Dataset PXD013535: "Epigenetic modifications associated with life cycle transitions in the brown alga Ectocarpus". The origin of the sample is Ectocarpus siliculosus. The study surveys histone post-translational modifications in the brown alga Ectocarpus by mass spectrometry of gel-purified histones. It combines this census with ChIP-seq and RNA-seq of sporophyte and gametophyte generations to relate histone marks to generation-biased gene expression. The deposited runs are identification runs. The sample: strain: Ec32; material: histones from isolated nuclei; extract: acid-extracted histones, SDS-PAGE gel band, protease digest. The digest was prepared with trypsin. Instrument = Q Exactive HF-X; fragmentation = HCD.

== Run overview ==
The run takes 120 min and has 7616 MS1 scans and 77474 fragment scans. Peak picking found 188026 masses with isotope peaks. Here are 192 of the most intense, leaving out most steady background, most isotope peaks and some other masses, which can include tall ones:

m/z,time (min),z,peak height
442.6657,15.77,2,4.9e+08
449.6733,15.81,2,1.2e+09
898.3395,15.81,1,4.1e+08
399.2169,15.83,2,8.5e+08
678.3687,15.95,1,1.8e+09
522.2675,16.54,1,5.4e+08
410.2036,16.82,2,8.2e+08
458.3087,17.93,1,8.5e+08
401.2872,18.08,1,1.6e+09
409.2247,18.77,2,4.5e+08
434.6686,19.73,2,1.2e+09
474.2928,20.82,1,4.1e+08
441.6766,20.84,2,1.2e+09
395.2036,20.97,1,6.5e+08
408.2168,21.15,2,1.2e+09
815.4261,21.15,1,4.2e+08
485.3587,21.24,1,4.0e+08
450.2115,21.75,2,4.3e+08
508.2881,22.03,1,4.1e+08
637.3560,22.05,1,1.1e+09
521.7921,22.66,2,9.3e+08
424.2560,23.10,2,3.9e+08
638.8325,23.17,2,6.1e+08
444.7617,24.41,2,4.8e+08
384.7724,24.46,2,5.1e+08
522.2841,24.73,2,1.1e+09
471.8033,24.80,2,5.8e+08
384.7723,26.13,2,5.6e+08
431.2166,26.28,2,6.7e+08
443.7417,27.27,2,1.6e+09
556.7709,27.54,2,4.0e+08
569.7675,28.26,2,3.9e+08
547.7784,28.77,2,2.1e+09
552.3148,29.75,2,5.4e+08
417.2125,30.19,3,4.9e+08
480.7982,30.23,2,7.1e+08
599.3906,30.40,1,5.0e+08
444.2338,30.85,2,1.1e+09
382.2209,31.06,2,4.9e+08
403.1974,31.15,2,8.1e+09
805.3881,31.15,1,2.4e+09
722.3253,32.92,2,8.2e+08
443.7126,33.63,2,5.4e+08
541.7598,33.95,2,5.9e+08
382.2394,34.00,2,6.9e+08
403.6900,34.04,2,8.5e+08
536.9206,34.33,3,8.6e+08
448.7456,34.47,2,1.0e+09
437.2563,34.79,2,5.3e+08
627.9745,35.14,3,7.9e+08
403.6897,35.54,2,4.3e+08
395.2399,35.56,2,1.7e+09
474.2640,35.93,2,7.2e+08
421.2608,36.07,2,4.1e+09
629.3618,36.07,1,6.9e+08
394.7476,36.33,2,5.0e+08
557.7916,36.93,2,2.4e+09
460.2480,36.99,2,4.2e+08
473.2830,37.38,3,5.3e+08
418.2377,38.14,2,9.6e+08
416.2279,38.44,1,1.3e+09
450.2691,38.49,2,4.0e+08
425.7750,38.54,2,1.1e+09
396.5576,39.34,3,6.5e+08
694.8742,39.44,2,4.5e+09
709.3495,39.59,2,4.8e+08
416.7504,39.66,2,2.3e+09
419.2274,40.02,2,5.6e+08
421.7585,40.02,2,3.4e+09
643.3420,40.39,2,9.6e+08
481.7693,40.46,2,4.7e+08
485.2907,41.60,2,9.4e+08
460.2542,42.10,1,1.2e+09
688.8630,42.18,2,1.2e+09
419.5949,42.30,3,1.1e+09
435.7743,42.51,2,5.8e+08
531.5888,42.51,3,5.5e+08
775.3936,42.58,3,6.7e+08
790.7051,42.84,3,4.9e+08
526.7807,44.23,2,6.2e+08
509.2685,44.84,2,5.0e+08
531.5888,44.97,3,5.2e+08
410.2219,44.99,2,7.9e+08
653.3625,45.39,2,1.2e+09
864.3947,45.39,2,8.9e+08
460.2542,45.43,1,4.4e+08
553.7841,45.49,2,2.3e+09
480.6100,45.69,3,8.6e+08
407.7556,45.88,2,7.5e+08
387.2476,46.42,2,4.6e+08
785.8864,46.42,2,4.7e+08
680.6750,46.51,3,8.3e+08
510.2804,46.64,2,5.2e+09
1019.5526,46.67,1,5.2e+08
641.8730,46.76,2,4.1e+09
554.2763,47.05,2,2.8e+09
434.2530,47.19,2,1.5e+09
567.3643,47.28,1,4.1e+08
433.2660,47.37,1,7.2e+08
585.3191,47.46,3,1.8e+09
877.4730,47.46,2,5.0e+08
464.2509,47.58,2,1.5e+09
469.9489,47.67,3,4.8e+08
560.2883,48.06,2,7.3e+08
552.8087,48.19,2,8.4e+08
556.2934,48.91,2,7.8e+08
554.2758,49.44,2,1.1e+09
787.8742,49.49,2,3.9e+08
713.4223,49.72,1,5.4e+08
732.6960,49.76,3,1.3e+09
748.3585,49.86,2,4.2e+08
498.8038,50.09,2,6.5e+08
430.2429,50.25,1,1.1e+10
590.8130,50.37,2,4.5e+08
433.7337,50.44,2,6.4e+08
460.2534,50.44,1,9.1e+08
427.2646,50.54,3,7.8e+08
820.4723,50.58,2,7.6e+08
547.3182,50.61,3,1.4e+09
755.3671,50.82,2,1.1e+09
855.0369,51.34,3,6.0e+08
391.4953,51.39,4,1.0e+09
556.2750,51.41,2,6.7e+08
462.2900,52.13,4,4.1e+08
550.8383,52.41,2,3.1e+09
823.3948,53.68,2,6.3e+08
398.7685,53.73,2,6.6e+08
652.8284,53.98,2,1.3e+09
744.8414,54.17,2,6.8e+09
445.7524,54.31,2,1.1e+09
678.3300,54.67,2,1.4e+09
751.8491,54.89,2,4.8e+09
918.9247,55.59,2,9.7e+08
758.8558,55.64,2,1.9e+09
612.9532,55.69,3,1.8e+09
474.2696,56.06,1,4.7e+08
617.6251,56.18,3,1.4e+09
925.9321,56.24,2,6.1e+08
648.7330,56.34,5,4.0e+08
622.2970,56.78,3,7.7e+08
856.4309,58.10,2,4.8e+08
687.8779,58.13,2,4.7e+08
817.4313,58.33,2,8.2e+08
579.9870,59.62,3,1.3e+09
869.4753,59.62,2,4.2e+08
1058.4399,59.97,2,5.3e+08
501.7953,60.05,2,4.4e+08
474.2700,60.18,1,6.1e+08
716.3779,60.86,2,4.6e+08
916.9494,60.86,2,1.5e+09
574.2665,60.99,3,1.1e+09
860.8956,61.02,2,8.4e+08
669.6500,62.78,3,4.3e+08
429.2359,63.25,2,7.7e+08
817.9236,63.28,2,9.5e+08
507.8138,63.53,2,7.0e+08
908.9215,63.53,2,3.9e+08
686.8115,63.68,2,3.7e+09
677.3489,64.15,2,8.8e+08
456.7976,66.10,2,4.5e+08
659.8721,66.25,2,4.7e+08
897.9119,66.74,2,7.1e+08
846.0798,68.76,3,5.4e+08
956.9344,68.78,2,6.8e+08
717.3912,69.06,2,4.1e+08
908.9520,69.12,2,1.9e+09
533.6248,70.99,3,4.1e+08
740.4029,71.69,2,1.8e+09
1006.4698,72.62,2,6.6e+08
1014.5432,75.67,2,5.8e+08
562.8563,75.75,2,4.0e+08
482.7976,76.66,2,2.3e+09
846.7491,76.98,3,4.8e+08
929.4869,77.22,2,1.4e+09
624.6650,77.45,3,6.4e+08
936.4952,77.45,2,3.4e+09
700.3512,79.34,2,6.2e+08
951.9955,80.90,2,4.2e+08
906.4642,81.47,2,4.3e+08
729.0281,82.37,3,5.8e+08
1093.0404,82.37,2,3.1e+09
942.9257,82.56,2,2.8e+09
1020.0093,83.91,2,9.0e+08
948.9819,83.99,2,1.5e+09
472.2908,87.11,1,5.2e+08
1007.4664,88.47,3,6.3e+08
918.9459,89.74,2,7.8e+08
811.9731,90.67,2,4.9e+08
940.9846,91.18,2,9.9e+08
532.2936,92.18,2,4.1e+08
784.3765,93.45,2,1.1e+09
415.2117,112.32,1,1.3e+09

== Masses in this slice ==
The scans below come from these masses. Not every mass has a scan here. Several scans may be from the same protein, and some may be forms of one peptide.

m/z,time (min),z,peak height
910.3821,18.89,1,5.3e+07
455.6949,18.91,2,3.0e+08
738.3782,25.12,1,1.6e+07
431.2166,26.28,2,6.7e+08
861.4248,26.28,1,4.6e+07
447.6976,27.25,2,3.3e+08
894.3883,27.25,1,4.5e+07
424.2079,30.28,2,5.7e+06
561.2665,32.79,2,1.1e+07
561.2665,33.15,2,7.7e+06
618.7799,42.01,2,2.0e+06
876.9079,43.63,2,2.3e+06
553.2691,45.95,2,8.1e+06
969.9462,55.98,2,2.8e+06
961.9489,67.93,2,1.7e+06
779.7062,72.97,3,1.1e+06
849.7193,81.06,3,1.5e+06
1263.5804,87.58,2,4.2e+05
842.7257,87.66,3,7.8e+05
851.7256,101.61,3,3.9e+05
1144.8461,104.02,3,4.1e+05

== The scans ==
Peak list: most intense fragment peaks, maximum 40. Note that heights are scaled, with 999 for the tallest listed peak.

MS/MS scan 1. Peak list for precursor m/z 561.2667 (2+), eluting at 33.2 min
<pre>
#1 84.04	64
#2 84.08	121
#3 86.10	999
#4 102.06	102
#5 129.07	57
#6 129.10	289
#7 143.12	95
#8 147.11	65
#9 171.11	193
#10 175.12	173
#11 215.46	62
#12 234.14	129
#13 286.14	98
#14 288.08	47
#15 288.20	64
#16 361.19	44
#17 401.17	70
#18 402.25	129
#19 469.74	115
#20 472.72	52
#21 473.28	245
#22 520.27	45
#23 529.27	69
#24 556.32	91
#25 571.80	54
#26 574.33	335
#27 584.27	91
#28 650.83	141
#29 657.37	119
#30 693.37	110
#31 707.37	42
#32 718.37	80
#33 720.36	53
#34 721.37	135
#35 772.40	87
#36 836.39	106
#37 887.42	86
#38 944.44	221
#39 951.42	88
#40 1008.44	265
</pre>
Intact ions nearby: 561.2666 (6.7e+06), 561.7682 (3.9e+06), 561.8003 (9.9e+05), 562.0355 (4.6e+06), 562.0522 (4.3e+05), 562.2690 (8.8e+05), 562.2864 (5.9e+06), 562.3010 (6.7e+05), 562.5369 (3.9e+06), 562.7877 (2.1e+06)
Peaks accounted for:
- L/I immonium, 86.10
- a2, 143.12
- b2, 171.11
- y1, 175.12
- b3, 286.14
- internal GDD, 288.08
- y2, 288.20
- y6^2, 361.19
- b4, 401.17
- y3, 402.25
- y4, 473.28
- p-CH4SO^2, 529.27
- y5-H2O, 556.32
- y5, 574.33
- y6-CH4SO, 657.37
- y6, 721.37
- y7-CH4SO, 772.40
- y7, 836.39
- y8-CH4SO, 887.42
- y9-CH4SO, 944.44
- y8, 951.42
- y9, 1008.44
Best candidate: LGDDM[Oxidation]TANLR [high]
From: Adhesin domain-containing protein (Esi_0024_0144, D8LJ91)

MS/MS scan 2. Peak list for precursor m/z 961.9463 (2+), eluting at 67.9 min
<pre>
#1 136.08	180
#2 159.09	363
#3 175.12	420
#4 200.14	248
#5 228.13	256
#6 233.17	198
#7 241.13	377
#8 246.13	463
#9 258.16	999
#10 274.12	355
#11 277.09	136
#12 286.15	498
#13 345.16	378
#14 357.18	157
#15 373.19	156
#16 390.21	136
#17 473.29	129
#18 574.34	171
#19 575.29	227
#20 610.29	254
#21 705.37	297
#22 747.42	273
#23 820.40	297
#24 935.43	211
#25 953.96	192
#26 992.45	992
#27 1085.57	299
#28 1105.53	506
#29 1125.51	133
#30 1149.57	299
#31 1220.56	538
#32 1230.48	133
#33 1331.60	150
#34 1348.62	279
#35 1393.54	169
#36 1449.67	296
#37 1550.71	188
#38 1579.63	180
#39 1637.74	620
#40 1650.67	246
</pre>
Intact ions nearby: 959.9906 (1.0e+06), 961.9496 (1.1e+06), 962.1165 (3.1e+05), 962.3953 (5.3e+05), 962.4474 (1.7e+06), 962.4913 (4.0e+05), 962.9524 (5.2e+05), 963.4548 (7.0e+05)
Relative to scan 1, the neutral mass is about 801.36 Da heavier. The peaks in common include scan 1's y1, y4 and y5. Shifted by that mass: scan 1's y7 to 1637.74 (y15 here).
Peaks accounted for:
- W immonium, 159.09
- y1, 175.12
- internal NL-CO, 200.14
- internal NL, 228.13
- a2, 258.16
- b2, 286.15
- internal QDL, 357.18
- b3, 373.19
- y4, 473.29
- y5, 574.34
- b5, 575.29
- y6, 705.37
- y7, 820.40
- y8, 935.43
- y9, 992.45
- y10, 1105.53
- y11, 1220.56
- y12-NH3, 1331.60
- y12, 1348.62
- y13, 1449.67
- y14, 1550.71
- y15, 1637.74
Best candidate: WVSTTQDLGDDMTANLR [high]
From: Adhesin domain-containing protein (Esi_0024_0144, D8LJ91)

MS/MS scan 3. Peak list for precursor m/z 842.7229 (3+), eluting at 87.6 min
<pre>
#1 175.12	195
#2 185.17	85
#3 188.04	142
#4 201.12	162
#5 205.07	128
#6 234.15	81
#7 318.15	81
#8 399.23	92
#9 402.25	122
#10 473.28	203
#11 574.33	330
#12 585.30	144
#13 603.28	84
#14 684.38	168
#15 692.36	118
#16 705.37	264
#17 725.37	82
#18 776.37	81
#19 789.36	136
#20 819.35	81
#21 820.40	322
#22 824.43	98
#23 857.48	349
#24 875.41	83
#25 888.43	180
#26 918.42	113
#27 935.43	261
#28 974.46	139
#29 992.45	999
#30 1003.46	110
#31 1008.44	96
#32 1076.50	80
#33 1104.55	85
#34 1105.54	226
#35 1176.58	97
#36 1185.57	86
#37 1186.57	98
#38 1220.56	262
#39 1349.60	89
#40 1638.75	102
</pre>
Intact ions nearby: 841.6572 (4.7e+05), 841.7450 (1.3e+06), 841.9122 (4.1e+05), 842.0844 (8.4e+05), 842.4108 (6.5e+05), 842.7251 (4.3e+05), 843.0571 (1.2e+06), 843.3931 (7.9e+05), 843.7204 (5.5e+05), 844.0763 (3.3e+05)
Relative to scan 1, this peptide measures about 1404.63 Da heavier. The peaks in common include that scan's y1, y3, y4 and y5.
Peaks accounted for:
- y1, 175.12
- internal SL, 201.12
- b2, 205.07
- internal PTSL, 399.23
- y3, 402.25
- y4, 473.28
- y5, 574.33
- b6, 603.28
- internal PTSLWV, 684.38
- y6, 705.37
- b7-CH4SO, 725.37
- b7, 789.36
- y7, 820.40
- b8-CH4SO, 824.43
- b8, 888.43
- y8, 935.43
- y9, 992.45
- b10, 1076.50
- y10, 1105.54
- y11, 1220.56
- y12, 1349.60
- y15, 1638.75
Best candidate: GM[Oxidation]PTSLWVSTTQ[Deamidated]DLGDDMTANLR [high]
From: Adhesin domain-containing protein (Esi_0024_0144, D8LJ91)

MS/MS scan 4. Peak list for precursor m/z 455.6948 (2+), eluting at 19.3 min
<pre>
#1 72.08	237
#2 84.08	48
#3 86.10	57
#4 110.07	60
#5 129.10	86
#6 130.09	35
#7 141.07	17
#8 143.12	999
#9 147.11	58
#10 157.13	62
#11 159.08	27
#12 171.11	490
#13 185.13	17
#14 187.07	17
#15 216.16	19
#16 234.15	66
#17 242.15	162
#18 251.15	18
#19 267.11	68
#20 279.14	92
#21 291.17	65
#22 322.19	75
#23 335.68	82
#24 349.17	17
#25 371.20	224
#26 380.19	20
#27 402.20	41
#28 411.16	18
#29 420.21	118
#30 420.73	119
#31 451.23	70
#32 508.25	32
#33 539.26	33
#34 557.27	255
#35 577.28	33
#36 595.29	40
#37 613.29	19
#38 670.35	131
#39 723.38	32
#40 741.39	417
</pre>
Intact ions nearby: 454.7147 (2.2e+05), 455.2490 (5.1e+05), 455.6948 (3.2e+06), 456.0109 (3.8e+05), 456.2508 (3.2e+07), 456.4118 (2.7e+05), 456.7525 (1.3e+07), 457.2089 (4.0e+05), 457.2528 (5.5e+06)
Peaks accounted for:
- K-NH3 immonium, 84.08
- L/I immonium, 86.10
- y1-H2O, 129.10
- y1-NH3, 130.09
- y1, 147.11
- a2, 159.08
- b2, 187.07
- y2, 234.15
- y3, 349.17
- y5, 577.28
Best candidate: ADM[Oxidation]DIDSK [fairly high]
From: Adhesin domain-containing protein (Esi_0024_0144, D8LJ91)
Probable second peptide in the scan: AVALHEGSK, 2+, precursor 456.25. Ions: b2 171.11, b3 242.15, y3 291.17, y4 420.21, y5 557.27, y6 670.35, y7 741.39

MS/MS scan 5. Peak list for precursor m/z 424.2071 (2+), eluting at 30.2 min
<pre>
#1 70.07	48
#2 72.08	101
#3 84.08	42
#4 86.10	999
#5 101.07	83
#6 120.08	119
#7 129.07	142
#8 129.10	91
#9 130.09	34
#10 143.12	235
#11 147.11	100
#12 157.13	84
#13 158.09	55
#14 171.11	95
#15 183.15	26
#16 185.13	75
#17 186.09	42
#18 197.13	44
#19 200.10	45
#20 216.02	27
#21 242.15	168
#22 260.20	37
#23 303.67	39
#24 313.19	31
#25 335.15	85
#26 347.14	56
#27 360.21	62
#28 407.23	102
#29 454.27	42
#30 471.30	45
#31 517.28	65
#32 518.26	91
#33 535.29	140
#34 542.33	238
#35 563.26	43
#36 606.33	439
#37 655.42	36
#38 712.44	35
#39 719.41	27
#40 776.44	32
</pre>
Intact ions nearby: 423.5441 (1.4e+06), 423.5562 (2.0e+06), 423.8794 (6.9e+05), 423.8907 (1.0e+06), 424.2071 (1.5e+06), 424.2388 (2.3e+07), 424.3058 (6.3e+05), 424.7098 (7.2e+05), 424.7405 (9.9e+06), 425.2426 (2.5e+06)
Peaks accounted for:
- V immonium, 72.08
- L/I immonium, 86.10
- a2, 158.09
- b2, 186.09
- y2, 335.15
- y4, 563.26
Best candidate: NAVIDC[Carbamidomethyl]R [fairly high]
From: Adhesin domain-containing protein (Esi_0024_0144, D8LJ91)
Probable second peptide in the scan: AGLAQM[Oxidation]LK, 2+, precursor 424.24. Ions: b2 129.07, y1 147.11, b3 242.15, y2 260.20, b4 313.19, y3 407.23, y4 535.29, y5 606.33, y6 719.41, y7 776.44

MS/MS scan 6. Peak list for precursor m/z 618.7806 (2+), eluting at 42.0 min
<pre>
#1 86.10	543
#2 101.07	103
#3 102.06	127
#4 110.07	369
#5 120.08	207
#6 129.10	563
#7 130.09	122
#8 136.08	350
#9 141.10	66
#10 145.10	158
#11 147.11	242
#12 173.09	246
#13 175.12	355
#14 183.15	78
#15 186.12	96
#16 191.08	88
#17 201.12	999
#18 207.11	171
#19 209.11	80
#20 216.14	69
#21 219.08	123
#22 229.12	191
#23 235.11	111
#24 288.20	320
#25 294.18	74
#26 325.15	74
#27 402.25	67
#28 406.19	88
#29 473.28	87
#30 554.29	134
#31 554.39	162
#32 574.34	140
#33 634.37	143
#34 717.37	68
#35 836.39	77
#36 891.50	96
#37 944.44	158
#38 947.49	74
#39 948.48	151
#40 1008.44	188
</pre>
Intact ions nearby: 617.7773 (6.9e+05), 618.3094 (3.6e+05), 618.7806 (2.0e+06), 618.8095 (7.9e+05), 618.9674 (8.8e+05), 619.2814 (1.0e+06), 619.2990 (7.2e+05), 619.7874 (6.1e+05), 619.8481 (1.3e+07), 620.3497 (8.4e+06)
Relative to scan 1, the neutral mass is about 115.03 Da heavier. The peaks in common include scan 1's y1, y2, y3, y4, y5, y7 and y9.
Peaks accounted for:
- L/I immonium, 86.10
- y1, 175.12
- a2, 201.12
- b2, 229.12
- y2, 288.20
- y3, 402.25
- y4, 473.28
- y5, 574.34
- y7, 836.39
- y9-CH4SO, 944.44
- y9, 1008.44
Best candidate: DLGDDM[Oxidation]TANLR [high]
From: Adhesin domain-containing protein (Esi_0024_0144, D8LJ91)

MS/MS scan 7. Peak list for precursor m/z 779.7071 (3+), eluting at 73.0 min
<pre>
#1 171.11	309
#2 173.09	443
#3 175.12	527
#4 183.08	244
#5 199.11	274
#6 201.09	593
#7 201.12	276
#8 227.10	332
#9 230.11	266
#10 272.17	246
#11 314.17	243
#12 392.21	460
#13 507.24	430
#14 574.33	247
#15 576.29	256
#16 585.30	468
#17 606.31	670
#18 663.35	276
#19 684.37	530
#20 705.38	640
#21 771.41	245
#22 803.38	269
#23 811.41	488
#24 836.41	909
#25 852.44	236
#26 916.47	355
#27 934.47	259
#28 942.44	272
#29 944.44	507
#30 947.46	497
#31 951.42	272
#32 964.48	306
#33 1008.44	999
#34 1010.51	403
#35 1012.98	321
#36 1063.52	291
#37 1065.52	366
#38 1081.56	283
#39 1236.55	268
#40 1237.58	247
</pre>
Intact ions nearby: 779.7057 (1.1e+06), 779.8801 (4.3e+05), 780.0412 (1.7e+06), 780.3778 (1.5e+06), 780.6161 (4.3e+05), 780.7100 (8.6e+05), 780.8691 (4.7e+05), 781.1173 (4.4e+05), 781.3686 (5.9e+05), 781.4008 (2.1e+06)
Against scan 6, the neutral mass is about 1100.55 Da heavier. Shared peaks include scan 6's y1, y5 and y9.
Peaks accounted for:
- a2, 171.11
- y1, 175.12
- b2, 199.11
- y5, 574.33
- b5, 585.30
- b6, 684.37
- b7, 771.41
- y9-CH4SO, 944.44
- y8, 951.42
- y9, 1008.44
- y11, 1236.55
Best candidate: PTSLWVSTTQDLGDDM[Oxidation]TANLR [fairly high]
From: Adhesin domain-containing protein (Esi_0024_0144, D8LJ91)

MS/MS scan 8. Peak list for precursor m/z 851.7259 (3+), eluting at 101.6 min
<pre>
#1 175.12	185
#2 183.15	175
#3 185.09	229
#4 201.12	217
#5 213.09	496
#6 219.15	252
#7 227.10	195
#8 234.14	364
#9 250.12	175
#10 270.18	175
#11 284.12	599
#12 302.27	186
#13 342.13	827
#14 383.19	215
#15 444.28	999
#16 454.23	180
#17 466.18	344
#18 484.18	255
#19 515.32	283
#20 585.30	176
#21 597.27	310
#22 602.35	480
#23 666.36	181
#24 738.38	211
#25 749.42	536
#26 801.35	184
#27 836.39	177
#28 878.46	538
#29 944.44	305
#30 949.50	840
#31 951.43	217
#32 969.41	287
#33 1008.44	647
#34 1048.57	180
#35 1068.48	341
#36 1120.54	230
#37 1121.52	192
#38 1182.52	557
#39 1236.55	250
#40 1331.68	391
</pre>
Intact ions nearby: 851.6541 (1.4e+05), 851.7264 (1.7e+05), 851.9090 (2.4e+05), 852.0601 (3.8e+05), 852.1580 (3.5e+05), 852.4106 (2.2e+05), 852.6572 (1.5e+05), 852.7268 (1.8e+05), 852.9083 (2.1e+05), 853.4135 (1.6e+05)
Peaks accounted for:
- y1, 175.12
- b5-H2O, 484.18
- b6-H2O, 597.27
- b7, 801.35
- y7, 836.39
- y9-CH4SO, 944.44
- y8, 951.43
- y9, 1008.44
- y20^2, 1120.54
- y10, 1121.52
- y11, 1236.55
Best candidate: [Formyl]-GMPTSLWVSTTQDLGDDM[Oxidation]TANLR [very low]; GMPTS[Formyl]LWVSTTQDLGDDM[Oxidation]TANLR [very low]
Positional isomers that this scan does not fully resolve.
From: Adhesin domain-containing protein (Esi_0024_0144, D8LJ91), if the peptide is right

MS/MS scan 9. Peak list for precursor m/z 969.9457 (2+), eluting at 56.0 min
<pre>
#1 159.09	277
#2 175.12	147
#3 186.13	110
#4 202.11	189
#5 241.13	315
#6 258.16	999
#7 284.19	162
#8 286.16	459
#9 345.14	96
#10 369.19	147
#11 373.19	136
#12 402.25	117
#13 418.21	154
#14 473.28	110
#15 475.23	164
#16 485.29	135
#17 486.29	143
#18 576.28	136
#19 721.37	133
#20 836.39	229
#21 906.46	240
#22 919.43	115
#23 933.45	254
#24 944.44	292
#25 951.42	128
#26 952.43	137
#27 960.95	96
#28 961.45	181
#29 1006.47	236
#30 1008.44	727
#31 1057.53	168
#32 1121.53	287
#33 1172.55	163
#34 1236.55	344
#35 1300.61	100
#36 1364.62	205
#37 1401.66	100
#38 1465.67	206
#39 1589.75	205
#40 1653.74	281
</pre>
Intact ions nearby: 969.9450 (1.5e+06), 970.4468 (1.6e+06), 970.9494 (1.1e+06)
Relative to scan 2, this peptide measures about 16.00 Da heavier. The peaks in common include that scan's b2, b3, y1 and y4. Moved by the same mass: that scan's y6 to 721.37, y7 to 836.39, y8 to 951.42, y9 to 1008.44, y10 to 1121.53.
Peaks accounted for:
- W immonium, 159.09
- y1, 175.12
- a2, 258.16
- b2, 286.16
- internal TQD, 345.14
- b3, 373.19
- y3, 402.25
- y4, 473.28
- y6, 721.37
- y7, 836.39
- y9-CH4SO, 944.44
- y8, 951.42
- y8+i, 952.43
- p-H2O^2, 960.95
- p-H2O^2+i, 961.45
- y9, 1008.44
- y10-CH4SO, 1057.53
- y10, 1121.53
- y11-CH4SO, 1172.55
- y11, 1236.55
- y12-CH4SO, 1300.61
- y12, 1364.62
- y13-CH4SO, 1401.66
- y13, 1465.67
- y15-CH4SO, 1589.75
- y15, 1653.74
Best candidate: WVSTTQDLGDDM[Oxidation]TANLR [high]
From: Adhesin domain-containing protein (Esi_0024_0144, D8LJ91)

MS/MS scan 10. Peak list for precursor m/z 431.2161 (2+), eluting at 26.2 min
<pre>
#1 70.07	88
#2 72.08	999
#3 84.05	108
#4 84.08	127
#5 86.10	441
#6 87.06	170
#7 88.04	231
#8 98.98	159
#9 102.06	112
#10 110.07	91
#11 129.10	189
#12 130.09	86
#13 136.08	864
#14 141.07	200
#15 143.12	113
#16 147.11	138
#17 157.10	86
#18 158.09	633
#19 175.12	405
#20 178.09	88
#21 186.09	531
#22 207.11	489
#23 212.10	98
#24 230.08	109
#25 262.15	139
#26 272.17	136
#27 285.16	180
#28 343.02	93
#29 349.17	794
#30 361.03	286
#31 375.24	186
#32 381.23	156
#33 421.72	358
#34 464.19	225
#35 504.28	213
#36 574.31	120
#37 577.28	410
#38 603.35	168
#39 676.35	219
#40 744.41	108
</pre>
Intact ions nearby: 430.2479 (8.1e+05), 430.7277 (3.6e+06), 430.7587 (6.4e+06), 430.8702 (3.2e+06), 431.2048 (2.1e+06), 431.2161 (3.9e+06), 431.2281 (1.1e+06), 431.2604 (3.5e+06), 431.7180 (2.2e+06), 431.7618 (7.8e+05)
Compared with scan 5, the neutral mass is about 14.02 Da heavier. Shared peaks include that scan's b2. Shifted by that mass: that scan's y2 to 349.17, y4 to 577.28.
Peaks accounted for:
- V immonium, 72.08
- L/I immonium, 86.10
- a1, 87.06
- D immonium, 88.04
- a2, 158.09
- y1, 175.12
- b2, 186.09
- b3, 285.16
- y2, 349.17
- y3, 464.19
- y4, 577.28
- y5, 676.35
Best candidate: NAVIDC[Propionamide]R [fairly high]
From: Adhesin domain-containing protein (Esi_0024_0144, D8LJ91)

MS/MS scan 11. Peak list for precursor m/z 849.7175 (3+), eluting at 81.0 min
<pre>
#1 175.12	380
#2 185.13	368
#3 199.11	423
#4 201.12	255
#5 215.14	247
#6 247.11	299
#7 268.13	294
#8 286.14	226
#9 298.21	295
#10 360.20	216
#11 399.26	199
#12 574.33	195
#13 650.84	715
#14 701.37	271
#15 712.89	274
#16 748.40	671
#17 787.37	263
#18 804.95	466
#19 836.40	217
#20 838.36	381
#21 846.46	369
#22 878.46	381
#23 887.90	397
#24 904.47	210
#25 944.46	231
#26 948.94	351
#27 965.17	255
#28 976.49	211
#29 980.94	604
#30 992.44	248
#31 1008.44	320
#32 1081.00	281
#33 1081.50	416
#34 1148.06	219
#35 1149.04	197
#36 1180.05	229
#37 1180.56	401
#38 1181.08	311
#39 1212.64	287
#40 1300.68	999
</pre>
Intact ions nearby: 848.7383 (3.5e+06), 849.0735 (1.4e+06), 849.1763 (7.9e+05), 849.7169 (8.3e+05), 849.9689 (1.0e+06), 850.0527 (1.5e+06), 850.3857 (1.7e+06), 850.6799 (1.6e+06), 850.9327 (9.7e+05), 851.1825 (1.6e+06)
Peaks accounted for:
- y1, 175.12
- internal PTS-H2O, 268.13
- internal PTS, 286.14
- y5, 574.33
- y7, 836.40
- y15^2, 838.36
- y16^2, 887.90
- y17-CH4SO^2, 948.94
- y17^2, 980.94
- y9, 1008.44
- y19^2, 1081.00
- y19^2+i, 1081.50
- y21^2, 1180.05
- y21^2+i, 1180.56
Best candidate: GMPTSLWVSTTQDLGDDM[Oxidation]TANLR, carrying a sodium ion in place of a proton (+21.982 Da) at an undetermined site [low]
From: Adhesin domain-containing protein (Esi_0024_0144, D8LJ91), if the peptide is right

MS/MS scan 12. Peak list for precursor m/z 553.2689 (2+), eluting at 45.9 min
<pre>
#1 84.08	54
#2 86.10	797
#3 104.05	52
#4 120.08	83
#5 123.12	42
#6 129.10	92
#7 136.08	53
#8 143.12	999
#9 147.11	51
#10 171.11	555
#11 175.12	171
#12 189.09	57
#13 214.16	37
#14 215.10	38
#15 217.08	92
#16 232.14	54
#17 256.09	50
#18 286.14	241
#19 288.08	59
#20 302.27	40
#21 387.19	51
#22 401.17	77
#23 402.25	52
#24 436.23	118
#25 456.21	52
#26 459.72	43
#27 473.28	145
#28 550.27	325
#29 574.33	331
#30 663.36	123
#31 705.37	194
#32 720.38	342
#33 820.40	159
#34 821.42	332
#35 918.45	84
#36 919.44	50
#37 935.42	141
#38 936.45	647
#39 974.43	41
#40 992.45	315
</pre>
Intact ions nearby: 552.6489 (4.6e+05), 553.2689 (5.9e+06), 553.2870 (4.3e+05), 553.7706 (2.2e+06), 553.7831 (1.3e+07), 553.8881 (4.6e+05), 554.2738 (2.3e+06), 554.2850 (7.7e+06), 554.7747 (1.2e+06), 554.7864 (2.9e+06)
Relative to scan 1, the neutral mass is about 16.00 Da lighter. Recurring here: scan 1's b2, b3, b4, y1, y3, y4 and y5. Shifted by that mass: that scan's y6 to 705.37, y7 to 820.40, y8 to 935.42, y9 to 992.45.
Peaks accounted for:
- L/I immonium, 86.10
- M immonium, 104.05
- a2, 143.12
- b2, 171.11
- y1, 175.12
- b3, 286.14
- internal GDD, 288.08
- b4, 401.17
- y3, 402.25
- y4, 473.28
- y5, 574.33
- y6, 705.37
- y7, 820.40
- y8, 935.42
- y9, 992.45
Best candidate: LGDDMTANLR [high]
From: Adhesin domain-containing protein (Esi_0024_0144, D8LJ91)

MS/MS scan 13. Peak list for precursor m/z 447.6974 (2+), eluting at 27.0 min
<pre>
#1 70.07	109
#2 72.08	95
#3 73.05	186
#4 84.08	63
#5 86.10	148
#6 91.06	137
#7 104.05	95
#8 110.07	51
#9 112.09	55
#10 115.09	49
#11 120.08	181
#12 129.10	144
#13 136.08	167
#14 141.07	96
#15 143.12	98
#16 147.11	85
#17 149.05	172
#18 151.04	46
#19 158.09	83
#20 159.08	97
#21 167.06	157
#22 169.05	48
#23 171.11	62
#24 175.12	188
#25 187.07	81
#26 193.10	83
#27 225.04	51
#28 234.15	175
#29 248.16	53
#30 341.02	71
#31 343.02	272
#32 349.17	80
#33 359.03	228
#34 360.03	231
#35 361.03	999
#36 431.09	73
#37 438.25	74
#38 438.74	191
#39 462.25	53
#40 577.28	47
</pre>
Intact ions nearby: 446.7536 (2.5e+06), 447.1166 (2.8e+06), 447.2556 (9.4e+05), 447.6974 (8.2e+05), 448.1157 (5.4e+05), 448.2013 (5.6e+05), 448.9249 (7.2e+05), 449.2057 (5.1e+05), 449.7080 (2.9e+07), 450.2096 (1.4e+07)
Compared with scan 4, the neutral mass is about 15.99 Da lighter. The peaks in common include that scan's b2, y1, y2, y3 and y5.
Peaks accounted for:
- K-NH3 immonium, 84.08
- L/I immonium, 86.10
- M immonium, 104.05
- y1-H2O, 129.10
- y1, 147.11
- a2, 159.08
- b2, 187.07
- y2, 234.15
- y3, 349.17
- y4, 462.25
- y5, 577.28
Best candidate: ADMDIDSK [high]
From: Adhesin domain-containing protein (Esi_0024_0144, D8LJ91)

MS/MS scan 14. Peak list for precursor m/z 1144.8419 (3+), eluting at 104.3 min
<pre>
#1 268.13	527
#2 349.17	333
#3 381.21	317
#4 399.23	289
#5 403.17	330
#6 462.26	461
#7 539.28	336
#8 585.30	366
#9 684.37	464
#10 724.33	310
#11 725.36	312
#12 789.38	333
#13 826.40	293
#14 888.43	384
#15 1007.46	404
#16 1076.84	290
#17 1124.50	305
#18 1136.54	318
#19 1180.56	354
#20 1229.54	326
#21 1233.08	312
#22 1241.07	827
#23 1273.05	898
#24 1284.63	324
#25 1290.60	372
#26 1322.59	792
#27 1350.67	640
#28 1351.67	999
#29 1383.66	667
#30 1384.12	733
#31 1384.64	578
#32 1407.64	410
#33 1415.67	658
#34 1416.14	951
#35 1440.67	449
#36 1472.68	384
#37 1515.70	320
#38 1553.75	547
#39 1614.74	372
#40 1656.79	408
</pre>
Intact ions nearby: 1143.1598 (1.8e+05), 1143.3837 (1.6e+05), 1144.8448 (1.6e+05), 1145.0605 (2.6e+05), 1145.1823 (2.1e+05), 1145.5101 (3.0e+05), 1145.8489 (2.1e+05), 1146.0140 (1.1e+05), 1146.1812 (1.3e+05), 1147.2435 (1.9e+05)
Peaks accounted for:
- y3, 349.17
- b4, 403.17
- y4, 462.26
- b6-CH4SO, 539.28
- internal PTSLWV, 684.37
- y13^2, 725.36
- b8, 888.43
- y29^3, 1076.84
- y22^2, 1229.54
- y23^2, 1273.05
- y24^2, 1322.59
- y27^2, 1515.70
- y29^2, 1614.74
Best candidate: GM[Oxidation]PTSLWVSTTQDLGDDM[Dioxidation]TANLRADMDIDSK [very low]
From: Adhesin domain-containing protein (Esi_0024_0144, D8LJ91), if the peptide is right

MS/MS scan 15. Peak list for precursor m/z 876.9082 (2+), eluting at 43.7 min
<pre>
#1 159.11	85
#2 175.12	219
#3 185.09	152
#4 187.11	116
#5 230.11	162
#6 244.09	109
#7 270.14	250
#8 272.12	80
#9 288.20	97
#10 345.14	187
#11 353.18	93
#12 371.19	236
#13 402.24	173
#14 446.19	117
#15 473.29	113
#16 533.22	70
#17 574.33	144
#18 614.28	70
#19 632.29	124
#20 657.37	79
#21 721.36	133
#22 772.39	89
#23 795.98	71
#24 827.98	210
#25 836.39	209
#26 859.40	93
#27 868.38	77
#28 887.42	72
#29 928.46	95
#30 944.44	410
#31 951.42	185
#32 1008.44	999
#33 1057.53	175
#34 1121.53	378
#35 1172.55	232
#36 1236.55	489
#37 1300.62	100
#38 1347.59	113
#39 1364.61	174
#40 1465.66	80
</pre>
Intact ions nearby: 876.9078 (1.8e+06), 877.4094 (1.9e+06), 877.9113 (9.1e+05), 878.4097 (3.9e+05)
Compared with scan 9, the neutral mass is about 186.08 Da lighter. Shared peaks include that scan's y6, y7, y8, y9, y10, y11, y12 and y13. Shifted by that mass: that scan's b3 to 187.11 (b2 here).
Peaks accounted for:
- a2, 159.11
- y1, 175.12
- b2, 187.11
- internal TQ, 230.11
- internal QD, 244.09
- b3-H2O, 270.14
- y2, 288.20
- internal TQD, 345.14
- b4-H2O, 371.19
- y3, 402.24
- internal TTQD, 446.19
- y4, 473.29
- y5, 574.33
- b6-H2O, 614.28
- b6, 632.29
- y6, 721.36
- y7-CH4SO, 772.39
- y7, 836.39
- y8-CH4SO, 887.42
- y9-CH4SO, 944.44
- y8, 951.42
- y9, 1008.44
- y10-CH4SO, 1057.53
- y10, 1121.53
- y11-CH4SO, 1172.55
- y11, 1236.55
- y12-CH4SO, 1300.62
- y12-NH3, 1347.59
- y12, 1364.61
- y13, 1465.66
Best candidate: VSTTQDLGDDM[Oxidation]TANLR [high]
From: Adhesin domain-containing protein (Esi_0024_0144, D8LJ91)

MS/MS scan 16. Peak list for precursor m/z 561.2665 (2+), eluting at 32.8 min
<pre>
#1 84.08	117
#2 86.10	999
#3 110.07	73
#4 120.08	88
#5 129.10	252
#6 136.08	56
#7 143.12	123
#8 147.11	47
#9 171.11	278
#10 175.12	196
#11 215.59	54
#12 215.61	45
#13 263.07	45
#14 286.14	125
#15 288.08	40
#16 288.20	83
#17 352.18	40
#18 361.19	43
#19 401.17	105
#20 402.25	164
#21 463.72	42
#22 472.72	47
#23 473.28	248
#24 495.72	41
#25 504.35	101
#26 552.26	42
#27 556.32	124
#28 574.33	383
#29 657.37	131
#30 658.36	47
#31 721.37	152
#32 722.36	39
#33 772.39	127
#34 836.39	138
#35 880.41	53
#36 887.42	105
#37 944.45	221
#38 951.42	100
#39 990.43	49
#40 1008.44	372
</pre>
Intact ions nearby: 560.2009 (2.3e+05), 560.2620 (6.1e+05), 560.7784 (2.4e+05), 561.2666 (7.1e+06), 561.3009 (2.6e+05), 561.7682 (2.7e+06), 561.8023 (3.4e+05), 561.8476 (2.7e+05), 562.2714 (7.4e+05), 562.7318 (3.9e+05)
The same precursor as scan 1 and at about the same time. The peaks in common include that scan's y3, y4, y5, y6, y6^2, y7, y8 and y9.
Peaks accounted for:
- L/I immonium, 86.10
- a2, 143.12
- b2, 171.11
- y1, 175.12
- internal DM[Oxidation], 263.07
- b3, 286.14
- internal GDD, 288.08
- y2, 288.20
- y6-H2O^2, 352.18
- y6^2, 361.19
- b4, 401.17
- y3, 402.25
- y4, 473.28
- y9-H2O^2, 495.72
- p-H2O^2, 552.26
- y5-H2O, 556.32
- y5, 574.33
- y6-CH4SO, 657.37
- y6, 721.37
- y7-CH4SO, 772.39
- y7, 836.39
- y8-CH4SO, 887.42
- y9-CH4SO, 944.45
- y8, 951.42
- y9-H2O, 990.43
- y9, 1008.44
Best candidate: LGDDM[Oxidation]TANLR [high]
From: Adhesin domain-containing protein (Esi_0024_0144, D8LJ91)

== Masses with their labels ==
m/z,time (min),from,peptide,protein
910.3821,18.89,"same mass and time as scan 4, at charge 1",ADM[Oxidation]DIDSK,Adhesin domain-containing protein (D8LJ91)
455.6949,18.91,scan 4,ADM[Oxidation]DIDSK,Adhesin domain-containing protein (D8LJ91)
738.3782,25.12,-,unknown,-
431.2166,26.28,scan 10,NAVIDC[Propionamide]R,Adhesin domain-containing protein (D8LJ91)
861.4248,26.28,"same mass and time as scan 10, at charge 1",NAVIDC[Propionamide]R,Adhesin domain-containing protein (D8LJ91)
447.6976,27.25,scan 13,ADMDIDSK,Adhesin domain-containing protein (D8LJ91)
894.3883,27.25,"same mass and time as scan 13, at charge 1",ADMDIDSK,Adhesin domain-containing protein (D8LJ91)
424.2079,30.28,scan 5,NAVIDC[Carbamidomethyl]R,Adhesin domain-containing protein (D8LJ91)
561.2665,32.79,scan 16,LGDDM[Oxidation]TANLR,Adhesin domain-containing protein (D8LJ91)
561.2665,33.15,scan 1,LGDDM[Oxidation]TANLR,Adhesin domain-containing protein (D8LJ91)
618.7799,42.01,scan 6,DLGDDM[Oxidation]TANLR,Adhesin domain-containing protein (D8LJ91)
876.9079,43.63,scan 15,VSTTQDLGDDM[Oxidation]TANLR,Adhesin domain-containing protein (D8LJ91)
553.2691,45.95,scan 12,LGDDMTANLR,Adhesin domain-containing protein (D8LJ91)
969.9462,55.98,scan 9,WVSTTQDLGDDM[Oxidation]TANLR,Adhesin domain-containing protein (D8LJ91)
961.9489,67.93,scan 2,WVSTTQDLGDDMTANLR,Adhesin domain-containing protein (D8LJ91)
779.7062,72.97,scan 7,PTSLWVSTTQDLGDDM[Oxidation]TANLR,Adhesin domain-containing protein (D8LJ91)
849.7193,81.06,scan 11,"GMPTSLWVSTTQDLGDDM[Oxidation]TANLR and a sodium ion in place of a proton (+21.982 Da), position not fixed by the fragments (only a guess)","Adhesin domain-containing protein (D8LJ91), if the peptide is right"
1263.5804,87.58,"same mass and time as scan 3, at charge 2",GM[Oxidation]PTSLWVSTTQ[Deamidated]DLGDDMTANLR,Adhesin domain-containing protein (D8LJ91)
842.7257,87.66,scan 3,GM[Oxidation]PTSLWVSTTQ[Deamidated]DLGDDMTANLR,Adhesin domain-containing protein (D8LJ91)
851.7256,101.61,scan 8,[Formyl]-GMPTSLWVSTTQDLGDDM[Oxidation]TANLR (only a guess),"Adhesin domain-containing protein (D8LJ91), if the peptide is right"
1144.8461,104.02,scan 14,GM[Oxidation]PTSLWVSTTQDLGDDM[Dioxidation]TANLRADMDIDSK (only a guess),"Adhesin domain-containing protein (D8LJ91), if the peptide is right"

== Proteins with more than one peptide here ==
- Scans 1, 2, 3, 4, 5, 6, 7, 9, 10, 12, 13, 15 and 16: 8 peptides of Adhesin domain-containing protein (Esi_0024_0144, D8LJ91). These scans cover residues 99-136 of its 292 residues. Scans 8, 11 and 14 may belong here too.